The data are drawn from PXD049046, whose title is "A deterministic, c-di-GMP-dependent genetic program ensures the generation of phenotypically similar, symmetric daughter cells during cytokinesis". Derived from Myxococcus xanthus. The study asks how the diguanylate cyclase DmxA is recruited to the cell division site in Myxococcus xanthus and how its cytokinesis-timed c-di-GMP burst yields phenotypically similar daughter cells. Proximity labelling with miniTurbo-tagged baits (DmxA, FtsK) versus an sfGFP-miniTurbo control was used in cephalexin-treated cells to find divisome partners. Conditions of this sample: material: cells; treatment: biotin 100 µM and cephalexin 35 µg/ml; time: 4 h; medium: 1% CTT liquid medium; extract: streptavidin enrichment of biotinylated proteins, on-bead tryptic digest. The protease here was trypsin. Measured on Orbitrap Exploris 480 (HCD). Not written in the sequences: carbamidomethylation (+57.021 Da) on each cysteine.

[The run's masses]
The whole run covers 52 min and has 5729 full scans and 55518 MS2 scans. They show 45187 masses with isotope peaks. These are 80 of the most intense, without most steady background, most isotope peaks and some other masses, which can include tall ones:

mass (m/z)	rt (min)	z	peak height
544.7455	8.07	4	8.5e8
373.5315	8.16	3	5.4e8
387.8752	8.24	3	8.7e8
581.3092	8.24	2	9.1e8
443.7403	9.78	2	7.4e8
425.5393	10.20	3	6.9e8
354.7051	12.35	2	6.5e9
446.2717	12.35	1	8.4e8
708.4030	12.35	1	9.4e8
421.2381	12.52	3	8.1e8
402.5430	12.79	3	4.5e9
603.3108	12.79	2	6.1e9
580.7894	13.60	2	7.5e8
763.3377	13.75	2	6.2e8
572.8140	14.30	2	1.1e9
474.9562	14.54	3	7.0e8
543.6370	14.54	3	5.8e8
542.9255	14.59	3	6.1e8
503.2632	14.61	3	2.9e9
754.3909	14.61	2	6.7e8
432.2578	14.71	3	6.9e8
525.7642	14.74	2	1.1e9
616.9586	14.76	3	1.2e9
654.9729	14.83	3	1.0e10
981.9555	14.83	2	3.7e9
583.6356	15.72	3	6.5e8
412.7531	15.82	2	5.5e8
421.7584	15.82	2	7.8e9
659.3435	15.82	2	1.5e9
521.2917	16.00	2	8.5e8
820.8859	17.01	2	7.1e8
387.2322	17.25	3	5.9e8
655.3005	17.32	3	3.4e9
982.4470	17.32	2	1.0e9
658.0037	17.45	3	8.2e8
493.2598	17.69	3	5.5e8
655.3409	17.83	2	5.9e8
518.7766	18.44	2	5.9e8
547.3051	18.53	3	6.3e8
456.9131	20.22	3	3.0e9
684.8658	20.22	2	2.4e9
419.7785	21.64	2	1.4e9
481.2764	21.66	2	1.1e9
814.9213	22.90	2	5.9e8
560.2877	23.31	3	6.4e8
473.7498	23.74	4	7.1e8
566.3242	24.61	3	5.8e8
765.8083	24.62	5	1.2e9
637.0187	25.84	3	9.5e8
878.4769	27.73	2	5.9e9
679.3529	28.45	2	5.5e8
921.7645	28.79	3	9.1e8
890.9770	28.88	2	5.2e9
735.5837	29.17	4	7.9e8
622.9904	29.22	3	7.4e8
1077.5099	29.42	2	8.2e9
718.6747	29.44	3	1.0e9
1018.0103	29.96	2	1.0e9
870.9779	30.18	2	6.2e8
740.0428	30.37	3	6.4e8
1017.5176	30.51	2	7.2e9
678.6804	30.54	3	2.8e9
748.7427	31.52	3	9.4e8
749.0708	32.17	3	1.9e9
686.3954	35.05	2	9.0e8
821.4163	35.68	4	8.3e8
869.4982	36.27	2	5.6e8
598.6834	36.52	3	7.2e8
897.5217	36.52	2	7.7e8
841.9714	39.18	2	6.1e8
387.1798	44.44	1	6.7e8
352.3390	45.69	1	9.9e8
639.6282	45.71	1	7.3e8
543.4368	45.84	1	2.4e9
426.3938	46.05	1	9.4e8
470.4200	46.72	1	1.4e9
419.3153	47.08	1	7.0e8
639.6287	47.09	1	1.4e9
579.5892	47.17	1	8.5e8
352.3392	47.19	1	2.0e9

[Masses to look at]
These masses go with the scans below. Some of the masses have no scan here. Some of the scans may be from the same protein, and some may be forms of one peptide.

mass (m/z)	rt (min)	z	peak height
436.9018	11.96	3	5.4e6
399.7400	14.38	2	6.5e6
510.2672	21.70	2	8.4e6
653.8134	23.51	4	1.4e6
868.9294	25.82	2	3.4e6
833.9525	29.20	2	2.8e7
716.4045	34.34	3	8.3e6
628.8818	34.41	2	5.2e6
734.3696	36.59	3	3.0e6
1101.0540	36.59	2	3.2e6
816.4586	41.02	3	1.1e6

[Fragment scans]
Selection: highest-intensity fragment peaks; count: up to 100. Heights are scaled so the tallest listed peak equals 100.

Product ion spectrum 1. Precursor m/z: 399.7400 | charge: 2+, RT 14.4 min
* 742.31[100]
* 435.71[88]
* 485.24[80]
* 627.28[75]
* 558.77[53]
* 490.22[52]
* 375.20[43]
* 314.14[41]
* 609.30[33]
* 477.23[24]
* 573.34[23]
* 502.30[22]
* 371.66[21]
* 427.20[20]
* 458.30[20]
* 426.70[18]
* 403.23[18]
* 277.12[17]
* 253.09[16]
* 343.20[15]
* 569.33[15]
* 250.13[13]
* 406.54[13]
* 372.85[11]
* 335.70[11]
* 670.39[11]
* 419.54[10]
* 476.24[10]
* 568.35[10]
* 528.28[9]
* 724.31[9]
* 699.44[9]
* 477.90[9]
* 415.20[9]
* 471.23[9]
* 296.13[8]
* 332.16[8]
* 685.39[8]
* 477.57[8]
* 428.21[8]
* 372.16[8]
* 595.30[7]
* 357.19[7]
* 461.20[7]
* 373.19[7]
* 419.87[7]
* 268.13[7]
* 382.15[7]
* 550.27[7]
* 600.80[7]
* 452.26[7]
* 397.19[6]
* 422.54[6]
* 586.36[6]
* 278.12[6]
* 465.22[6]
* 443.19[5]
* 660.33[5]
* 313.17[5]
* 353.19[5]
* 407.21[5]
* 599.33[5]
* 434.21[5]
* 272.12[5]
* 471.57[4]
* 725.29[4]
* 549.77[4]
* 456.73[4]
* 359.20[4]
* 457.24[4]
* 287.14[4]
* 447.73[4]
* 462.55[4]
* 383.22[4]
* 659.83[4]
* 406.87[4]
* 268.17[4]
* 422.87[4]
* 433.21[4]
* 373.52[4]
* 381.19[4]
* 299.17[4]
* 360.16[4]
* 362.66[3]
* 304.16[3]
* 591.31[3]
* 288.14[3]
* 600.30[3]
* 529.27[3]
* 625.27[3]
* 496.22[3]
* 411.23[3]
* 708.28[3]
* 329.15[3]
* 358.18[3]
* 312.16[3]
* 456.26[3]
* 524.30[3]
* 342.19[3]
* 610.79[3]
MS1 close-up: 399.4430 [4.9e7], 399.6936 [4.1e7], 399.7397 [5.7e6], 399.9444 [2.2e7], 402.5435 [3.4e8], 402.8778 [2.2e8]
Labelled peaks: no ion series assigned
Candidate: unassigned
Some peaks fit a peptide that may have been co-isolated: NKDGIPAVVER (3+), giving y2 304.16, y3 403.23, b4 415.20, y4 502.30, b5 528.28, y5 573.34, y6 670.39

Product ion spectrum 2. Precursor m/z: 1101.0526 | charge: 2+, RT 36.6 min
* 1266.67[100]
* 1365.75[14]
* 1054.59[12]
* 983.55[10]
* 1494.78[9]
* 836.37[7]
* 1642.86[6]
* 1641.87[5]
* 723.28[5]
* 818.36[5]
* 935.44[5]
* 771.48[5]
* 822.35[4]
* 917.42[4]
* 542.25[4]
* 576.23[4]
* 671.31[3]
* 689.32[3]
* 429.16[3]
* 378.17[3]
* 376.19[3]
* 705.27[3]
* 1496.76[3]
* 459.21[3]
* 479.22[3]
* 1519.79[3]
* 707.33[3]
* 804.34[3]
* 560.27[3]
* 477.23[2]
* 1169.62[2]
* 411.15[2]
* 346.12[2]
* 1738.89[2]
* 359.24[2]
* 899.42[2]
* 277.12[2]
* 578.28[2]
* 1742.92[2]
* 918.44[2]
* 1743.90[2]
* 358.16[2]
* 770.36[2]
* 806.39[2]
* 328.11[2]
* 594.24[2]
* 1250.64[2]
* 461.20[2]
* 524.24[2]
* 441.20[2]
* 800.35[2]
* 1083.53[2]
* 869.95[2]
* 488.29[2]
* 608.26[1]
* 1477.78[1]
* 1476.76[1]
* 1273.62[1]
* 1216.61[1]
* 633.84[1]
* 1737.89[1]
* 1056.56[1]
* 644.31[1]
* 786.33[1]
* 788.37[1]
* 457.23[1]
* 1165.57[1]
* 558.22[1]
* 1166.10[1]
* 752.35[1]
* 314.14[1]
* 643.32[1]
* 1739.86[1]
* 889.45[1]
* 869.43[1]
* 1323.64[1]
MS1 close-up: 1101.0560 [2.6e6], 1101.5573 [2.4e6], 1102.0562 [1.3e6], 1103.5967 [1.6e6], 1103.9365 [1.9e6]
Labelled peaks:
y3: 359.24
y4: 488.29
y7: 771.48
y9: 983.55
y10: 1054.59
y11: 1169.62
y12: 1266.67
y12++: 633.84
y13: 1365.75
y14: 1494.78
y15: 1641.87
y16: 1742.92
b3: 358.16
b4: 459.21
b5: 560.27
b6: 707.33
b7: 836.37
b8: 935.44
y14-H2O: 1476.76
y14-NH3: 1477.78
b4-H2O: 441.20
b5-H2O: 542.25
b6-H2O: 689.32
b7-H2O: 818.36
b8-H2O: 917.42
int(FE): 277.12
int(DET-H2O): 328.11
int(DET): 346.12
int(FEV): 376.19
int(TFE): 378.17
int(TFEV): 477.23
int(ETTF): 479.22
y15 iso1: 1642.86
Candidate: IDETTFEVPDAPDALVEALR
Estimated probability: 99%

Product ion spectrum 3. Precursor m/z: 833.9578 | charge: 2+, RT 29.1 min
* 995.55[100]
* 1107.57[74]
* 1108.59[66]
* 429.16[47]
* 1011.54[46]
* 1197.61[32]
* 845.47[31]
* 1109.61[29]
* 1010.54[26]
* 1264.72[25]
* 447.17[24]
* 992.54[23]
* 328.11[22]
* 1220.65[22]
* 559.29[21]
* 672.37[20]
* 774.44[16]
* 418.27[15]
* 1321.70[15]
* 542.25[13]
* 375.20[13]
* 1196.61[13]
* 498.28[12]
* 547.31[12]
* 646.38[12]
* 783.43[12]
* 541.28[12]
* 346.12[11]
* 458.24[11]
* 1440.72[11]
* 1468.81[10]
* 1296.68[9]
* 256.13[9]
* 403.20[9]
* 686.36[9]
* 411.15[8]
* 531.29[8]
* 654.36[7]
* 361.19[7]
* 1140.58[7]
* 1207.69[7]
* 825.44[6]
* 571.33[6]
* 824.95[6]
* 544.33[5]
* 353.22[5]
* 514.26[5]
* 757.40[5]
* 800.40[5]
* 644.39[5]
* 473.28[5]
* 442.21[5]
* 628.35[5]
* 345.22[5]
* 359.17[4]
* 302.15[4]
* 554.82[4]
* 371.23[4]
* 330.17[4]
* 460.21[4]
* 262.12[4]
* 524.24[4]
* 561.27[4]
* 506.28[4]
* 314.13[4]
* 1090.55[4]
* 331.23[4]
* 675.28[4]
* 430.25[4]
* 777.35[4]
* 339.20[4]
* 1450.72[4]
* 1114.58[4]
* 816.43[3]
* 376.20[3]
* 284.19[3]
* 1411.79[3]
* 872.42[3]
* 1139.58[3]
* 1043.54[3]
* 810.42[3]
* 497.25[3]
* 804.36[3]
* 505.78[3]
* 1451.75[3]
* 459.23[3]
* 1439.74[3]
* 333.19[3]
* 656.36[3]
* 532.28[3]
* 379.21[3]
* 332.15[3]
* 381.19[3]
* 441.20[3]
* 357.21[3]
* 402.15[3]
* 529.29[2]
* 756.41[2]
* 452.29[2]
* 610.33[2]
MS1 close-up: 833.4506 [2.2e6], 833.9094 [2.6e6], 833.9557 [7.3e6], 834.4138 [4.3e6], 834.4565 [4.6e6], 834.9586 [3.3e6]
Labelled peaks:
y3: 345.22
y4: 473.28
y7: 995.55
y7++: 498.28
y8++: 554.82
y9: 1207.69
y10: 1264.72
y11: 1411.79
y12: 1468.81
y13++: 783.43
b3: 256.13
b4: 403.20
b6: 559.29
b7: 672.37
b5-H2O: 442.21
b6-H2O: 541.28
b7-H2O: 654.36
a4: 375.20
a6: 531.29
parent-H2O++: 824.95
parent-NH3++: 825.44
int(GFG): 262.12
int(PGF): 302.15
int(PGFG): 359.17
int(PGFGV): 458.24
int(PGFGVI): 571.33
Candidate: TPGFGVIPK(+226.08)AQGLR
Estimated probability: 90%

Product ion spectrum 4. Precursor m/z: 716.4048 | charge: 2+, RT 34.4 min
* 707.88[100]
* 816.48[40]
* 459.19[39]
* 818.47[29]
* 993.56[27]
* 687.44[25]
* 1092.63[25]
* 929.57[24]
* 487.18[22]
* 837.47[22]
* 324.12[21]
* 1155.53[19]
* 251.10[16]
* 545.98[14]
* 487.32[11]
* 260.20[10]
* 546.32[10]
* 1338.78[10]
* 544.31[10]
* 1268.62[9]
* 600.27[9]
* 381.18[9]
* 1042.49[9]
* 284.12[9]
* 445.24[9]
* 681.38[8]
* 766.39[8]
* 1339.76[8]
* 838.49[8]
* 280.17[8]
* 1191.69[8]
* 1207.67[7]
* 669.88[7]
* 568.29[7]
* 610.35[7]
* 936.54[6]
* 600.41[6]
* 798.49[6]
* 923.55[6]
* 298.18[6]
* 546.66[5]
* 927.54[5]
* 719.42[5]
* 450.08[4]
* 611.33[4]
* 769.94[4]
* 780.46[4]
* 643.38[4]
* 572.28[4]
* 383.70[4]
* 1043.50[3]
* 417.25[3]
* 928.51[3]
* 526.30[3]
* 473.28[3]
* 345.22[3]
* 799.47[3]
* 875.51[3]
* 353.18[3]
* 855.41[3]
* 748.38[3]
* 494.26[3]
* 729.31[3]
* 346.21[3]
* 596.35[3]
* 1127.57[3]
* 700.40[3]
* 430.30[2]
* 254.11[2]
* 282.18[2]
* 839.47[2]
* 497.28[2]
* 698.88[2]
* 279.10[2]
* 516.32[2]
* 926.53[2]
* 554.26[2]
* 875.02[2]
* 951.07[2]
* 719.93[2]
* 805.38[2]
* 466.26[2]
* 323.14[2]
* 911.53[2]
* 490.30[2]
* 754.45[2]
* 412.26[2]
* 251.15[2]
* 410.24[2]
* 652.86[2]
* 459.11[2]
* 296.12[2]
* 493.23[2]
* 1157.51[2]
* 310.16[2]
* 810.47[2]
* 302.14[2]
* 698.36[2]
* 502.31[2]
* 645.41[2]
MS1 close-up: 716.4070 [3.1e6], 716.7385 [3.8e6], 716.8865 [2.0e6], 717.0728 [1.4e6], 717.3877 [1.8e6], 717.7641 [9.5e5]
Labelled peaks: no ion series assigned
Candidate: no confident match
Some peaks fit a peptide that may have been co-isolated: ETAPLPTVFVVGVGVAHQGLR (3+), giving b3 302.14, y3 345.22, y4 473.28, y6 681.38, y8 837.47, y9 936.54, y10 993.56, y11 1092.63, y12 1191.69

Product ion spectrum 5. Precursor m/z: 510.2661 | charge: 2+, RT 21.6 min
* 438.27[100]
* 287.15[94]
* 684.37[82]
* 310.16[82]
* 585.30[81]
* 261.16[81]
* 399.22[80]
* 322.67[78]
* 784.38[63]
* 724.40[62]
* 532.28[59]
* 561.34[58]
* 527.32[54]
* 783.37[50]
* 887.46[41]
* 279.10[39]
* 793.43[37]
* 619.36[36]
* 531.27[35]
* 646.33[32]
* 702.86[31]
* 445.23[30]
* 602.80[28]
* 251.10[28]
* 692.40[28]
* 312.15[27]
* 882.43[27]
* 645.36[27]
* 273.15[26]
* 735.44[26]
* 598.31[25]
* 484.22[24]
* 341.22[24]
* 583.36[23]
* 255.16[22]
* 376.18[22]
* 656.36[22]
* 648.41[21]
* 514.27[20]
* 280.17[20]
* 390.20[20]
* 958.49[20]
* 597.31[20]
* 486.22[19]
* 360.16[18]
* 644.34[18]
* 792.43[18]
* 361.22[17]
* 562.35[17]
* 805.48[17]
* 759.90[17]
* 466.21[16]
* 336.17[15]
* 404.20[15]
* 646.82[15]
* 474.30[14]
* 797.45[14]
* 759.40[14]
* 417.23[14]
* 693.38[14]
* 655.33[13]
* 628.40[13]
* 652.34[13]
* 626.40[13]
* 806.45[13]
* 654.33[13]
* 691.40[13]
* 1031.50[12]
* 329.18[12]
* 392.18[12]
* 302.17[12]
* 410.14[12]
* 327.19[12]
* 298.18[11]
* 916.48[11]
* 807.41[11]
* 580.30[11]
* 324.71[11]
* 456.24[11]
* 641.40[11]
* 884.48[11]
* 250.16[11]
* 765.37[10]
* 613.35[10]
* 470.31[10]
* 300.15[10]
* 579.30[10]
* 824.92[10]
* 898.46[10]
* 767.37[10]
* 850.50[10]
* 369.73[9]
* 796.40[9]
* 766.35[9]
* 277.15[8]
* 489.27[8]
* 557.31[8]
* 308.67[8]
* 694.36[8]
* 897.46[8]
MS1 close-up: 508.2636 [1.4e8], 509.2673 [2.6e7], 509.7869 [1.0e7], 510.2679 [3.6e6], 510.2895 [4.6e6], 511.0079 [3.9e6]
Labelled peaks: no ion series assigned
Candidate: unassigned
Some peaks fit a peptide that may have been co-isolated: HVAHQAYYSLVSR (3+), giving y3 361.22, b4 445.23, y4 474.30, y5 561.34, y6 724.40, y7 887.46, y8 958.49

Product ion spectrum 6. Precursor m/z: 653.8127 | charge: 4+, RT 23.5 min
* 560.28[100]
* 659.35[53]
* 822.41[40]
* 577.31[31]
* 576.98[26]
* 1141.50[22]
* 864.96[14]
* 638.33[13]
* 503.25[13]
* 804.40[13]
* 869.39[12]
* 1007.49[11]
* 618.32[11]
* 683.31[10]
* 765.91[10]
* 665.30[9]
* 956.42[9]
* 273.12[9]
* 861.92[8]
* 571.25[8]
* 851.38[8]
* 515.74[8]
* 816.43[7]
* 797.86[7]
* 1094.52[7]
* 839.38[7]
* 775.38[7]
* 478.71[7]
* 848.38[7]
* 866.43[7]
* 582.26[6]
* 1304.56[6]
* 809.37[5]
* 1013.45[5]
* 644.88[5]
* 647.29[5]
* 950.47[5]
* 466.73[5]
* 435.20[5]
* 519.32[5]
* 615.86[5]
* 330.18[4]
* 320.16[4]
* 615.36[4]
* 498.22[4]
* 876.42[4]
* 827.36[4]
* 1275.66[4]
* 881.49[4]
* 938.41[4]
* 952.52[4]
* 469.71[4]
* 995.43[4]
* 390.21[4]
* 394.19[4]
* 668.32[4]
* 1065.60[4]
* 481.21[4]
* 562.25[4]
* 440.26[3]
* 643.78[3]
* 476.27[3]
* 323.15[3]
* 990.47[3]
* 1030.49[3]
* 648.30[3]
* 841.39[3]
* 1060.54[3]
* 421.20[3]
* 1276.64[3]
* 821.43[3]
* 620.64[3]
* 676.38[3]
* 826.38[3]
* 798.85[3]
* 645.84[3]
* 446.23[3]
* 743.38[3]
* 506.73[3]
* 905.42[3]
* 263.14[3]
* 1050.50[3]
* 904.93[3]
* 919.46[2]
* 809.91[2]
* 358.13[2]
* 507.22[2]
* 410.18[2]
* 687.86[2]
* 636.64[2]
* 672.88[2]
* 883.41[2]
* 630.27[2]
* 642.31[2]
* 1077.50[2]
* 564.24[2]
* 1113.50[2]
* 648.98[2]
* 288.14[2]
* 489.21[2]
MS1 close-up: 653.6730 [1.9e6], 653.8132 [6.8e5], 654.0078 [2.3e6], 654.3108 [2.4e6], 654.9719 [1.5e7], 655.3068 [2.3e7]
Labelled peaks:
y3: 390.21
y5: 618.32
y6: 804.40
b13++: 668.32
b16++: 797.86
b17++: 848.38
b18++: 904.93
y6-NH3++: 394.19
b17-H2O++: 839.38
Candidate: GRESAPGEVHSVESGDTLWDLSQR
Estimated probability: 90%

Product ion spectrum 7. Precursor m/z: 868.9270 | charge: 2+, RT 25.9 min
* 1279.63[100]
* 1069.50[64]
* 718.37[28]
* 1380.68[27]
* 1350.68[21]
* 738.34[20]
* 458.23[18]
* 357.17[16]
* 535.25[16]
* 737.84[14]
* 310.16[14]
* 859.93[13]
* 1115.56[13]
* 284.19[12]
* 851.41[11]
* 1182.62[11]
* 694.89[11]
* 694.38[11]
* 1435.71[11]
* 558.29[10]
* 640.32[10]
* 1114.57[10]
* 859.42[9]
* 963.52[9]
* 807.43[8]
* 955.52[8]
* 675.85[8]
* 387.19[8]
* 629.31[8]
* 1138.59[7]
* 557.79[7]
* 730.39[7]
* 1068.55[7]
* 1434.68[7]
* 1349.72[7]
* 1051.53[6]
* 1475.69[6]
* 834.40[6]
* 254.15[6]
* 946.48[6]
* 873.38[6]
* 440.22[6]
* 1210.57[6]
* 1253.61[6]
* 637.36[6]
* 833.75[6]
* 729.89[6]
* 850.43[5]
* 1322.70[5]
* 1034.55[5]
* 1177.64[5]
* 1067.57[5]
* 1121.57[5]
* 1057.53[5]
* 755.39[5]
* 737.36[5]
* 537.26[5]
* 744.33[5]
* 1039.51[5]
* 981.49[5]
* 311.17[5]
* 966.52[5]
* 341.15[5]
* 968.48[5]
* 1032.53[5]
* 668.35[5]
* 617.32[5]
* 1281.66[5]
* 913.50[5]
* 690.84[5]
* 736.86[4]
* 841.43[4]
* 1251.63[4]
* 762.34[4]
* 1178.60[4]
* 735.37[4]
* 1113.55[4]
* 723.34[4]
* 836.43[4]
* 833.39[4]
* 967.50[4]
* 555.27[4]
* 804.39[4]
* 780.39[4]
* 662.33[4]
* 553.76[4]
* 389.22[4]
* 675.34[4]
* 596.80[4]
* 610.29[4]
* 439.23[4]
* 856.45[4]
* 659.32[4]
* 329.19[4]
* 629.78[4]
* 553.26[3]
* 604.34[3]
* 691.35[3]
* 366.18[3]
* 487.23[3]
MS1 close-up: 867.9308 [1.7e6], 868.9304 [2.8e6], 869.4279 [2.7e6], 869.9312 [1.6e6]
Labelled peaks:
y4: 629.31
y5: 744.33
y6: 873.38
y8: 1069.50
y8++: 535.25
y10: 1279.63
y10++: 640.32
y11: 1380.68
y11++: 690.84
b3: 357.17
b4: 458.23
b5: 555.27
b6: 668.35
b12: 1434.68
b4-H2O: 440.22
b5-H2O: 537.26
b11-H2O: 1253.61
a3: 329.19
parent-H2O++: 859.93
Candidate: DLQTPLPVEDYYQR
Estimated probability: 99%

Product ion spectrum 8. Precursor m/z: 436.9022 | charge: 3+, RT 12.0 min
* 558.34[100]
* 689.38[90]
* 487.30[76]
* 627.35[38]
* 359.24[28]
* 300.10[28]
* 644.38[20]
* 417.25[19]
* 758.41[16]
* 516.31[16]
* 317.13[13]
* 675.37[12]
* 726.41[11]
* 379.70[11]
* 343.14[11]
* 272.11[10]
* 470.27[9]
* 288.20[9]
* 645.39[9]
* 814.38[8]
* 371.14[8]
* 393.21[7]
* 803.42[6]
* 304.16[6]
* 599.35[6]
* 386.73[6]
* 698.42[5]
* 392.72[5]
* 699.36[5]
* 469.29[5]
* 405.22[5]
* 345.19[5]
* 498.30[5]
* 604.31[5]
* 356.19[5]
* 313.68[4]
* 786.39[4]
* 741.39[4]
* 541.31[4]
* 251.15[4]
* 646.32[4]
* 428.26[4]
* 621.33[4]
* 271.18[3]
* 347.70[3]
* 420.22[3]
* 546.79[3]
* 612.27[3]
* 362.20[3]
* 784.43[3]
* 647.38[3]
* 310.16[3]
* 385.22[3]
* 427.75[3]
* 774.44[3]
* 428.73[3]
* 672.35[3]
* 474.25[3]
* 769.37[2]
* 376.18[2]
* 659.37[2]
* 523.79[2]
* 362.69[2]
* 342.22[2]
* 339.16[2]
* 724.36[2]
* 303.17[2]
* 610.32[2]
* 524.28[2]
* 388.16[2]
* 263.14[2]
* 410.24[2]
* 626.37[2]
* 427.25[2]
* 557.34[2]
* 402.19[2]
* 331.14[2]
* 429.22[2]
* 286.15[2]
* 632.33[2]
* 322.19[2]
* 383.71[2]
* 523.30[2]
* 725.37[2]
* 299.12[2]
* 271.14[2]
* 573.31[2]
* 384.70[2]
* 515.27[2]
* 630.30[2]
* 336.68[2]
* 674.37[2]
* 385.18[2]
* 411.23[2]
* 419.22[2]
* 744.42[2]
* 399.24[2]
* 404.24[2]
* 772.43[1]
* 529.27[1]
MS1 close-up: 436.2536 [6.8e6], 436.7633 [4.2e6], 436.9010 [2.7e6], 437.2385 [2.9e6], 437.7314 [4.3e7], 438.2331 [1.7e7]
Labelled peaks:
y6: 647.38
y7: 784.43
y7++: 392.72
y8++: 474.25
y9++: 523.79
y10++: 573.31
b2: 263.14
y4-NH3: 428.26
y7-H2O++: 383.71
y9-NH3++: 515.27
Candidate: YVVYHTTQAVK
Estimated probability: 90%
Looks chimeric with: ANMAQAIR (2+), giving y2 288.20, b3 317.13, y3 359.24, b4 388.16, y4 487.30, y5 558.34, y6 689.38, y7 803.42

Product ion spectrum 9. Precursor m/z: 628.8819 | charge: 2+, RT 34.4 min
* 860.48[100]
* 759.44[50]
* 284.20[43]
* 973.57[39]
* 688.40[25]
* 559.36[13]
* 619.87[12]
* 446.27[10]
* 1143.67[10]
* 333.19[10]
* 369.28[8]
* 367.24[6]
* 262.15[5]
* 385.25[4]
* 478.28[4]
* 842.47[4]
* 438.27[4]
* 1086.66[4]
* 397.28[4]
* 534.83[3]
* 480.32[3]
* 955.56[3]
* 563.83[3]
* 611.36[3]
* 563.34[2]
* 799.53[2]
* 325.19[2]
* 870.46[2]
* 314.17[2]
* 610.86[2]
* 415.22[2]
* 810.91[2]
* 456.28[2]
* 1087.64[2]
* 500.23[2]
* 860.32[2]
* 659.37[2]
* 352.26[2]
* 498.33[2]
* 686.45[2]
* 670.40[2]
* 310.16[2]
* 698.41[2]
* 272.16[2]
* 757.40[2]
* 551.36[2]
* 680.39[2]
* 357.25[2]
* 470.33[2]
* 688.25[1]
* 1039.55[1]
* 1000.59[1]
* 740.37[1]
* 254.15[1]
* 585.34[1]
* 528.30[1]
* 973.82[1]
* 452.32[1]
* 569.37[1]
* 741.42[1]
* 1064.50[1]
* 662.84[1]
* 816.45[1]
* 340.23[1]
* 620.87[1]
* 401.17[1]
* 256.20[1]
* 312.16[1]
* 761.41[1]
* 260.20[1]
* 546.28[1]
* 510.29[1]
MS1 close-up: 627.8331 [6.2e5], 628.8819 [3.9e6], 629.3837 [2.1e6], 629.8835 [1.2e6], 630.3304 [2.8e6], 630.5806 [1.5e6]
Labelled peaks:
y2: 262.15
y3: 333.19
y4: 446.27
y5: 559.36
y6: 688.40
y7: 759.44
y8: 860.48
y9: 973.57
y10: 1086.66
y11: 1143.67
b3: 284.20
b4: 397.28
b5: 498.33
b6: 569.37
b7: 698.41
y7-H2O: 741.42
y8-H2O: 842.47
y9-H2O: 955.56
y9-H2O++: 478.28
y10-H2O++: 534.83
y11-H2O++: 563.34
b5-H2O: 480.32
b6-H2O: 551.36
a3: 256.20
a4: 369.28
a5: 470.33
parent-H2O++: 619.87
int(AEL): 314.17
int(LTAE): 415.22
y11-H2O++ iso1: 563.83
Candidate: LGLLTAELLASR
Estimated probability: 99%

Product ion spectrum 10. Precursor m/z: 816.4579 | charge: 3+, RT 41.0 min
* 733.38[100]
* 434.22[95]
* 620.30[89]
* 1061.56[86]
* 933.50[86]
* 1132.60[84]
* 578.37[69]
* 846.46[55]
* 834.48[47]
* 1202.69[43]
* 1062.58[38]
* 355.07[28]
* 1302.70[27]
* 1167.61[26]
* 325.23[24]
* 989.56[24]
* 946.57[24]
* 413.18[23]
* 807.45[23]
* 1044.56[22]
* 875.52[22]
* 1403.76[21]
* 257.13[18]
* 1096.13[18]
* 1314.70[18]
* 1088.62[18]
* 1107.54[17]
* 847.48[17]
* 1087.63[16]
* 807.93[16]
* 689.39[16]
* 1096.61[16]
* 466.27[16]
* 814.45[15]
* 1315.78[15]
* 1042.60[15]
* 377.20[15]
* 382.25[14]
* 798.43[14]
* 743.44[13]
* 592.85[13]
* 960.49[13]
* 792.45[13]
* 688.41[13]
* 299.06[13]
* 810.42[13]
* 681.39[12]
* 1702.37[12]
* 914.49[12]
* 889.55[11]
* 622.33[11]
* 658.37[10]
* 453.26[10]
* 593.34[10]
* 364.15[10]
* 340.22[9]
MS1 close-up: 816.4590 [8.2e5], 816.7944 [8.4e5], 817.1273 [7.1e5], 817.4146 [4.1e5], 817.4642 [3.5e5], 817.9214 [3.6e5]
Labelled peaks:
y3: 377.20
y4: 434.22
y5: 620.30
y6: 733.38
y7: 846.46
y8: 933.50
y9: 1061.56
y10: 1132.60
y12: 1302.70
y13: 1403.76
y15++: 807.45
y21++: 1096.13
b3: 257.13
b9: 834.48
b10++: 466.27
b13: 1202.69
b14: 1315.78
y15-H2O++: 798.43
y19-NH3++: 989.56
y21-NH3++: 1087.63
b13-H2O++: 592.85
b13-NH3++: 593.34
b17-H2O++: 792.45
int(PVK): 325.23
int(VKPG): 382.25
int(PVKPGV): 578.37
Candidate: GAQPVKPGVPLTGIAQSLLWGMAR
Estimated probability: 99%

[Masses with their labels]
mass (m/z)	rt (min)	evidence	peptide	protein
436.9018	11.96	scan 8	YVVYHTTQAVK	LysM domain protein (Q1D813)
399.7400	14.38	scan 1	unknown	-
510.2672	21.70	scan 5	unknown	-
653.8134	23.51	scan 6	GRESAPGEVHSVESGDTLWDLSQR	LysM domain protein (Q1D813)
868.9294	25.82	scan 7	DLQTPLPVEDYYQR	Non-ribosomal peptide synthase/polyketide synthase (Q1D4E9)
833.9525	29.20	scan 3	TPGFGVIPK(+226.08)AQGLR	Non-ribosomal peptide synthase/polyketide synthase (Q1D4E9)
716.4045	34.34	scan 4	unknown	-
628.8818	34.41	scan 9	LGLLTAELLASR	Non-ribosomal peptide synthase/polyketide synthase (Q1D4E9)
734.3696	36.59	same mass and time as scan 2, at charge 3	IDETTFEVPDAPDALVEALR	Non-ribosomal peptide synthase/polyketide synthase (Q1D4E9)
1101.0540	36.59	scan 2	IDETTFEVPDAPDALVEALR	Non-ribosomal peptide synthase/polyketide synthase (Q1D4E9)
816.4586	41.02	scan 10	GAQPVKPGVPLTGIAQSLLWGMAR	Non-ribosomal peptide synthase/polyketide synthase (Q1D4E9)

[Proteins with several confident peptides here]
- Scans 2, 3, 7, 9 and 10: 5 peptides of Non-ribosomal peptide synthase/polyketide synthase (MXAN_4299, Q1D4E9). These scans cover residues 2185-2198, 2403-2422, 2485-2508, 2597-2608 and 2778-2791 of its 2973 residues.
- Scans 6 and 8: 2 peptides of LysM domain protein (MXAN_3001, Q1D813). These scans cover residues 72-95 and 225-235 of its 411 residues.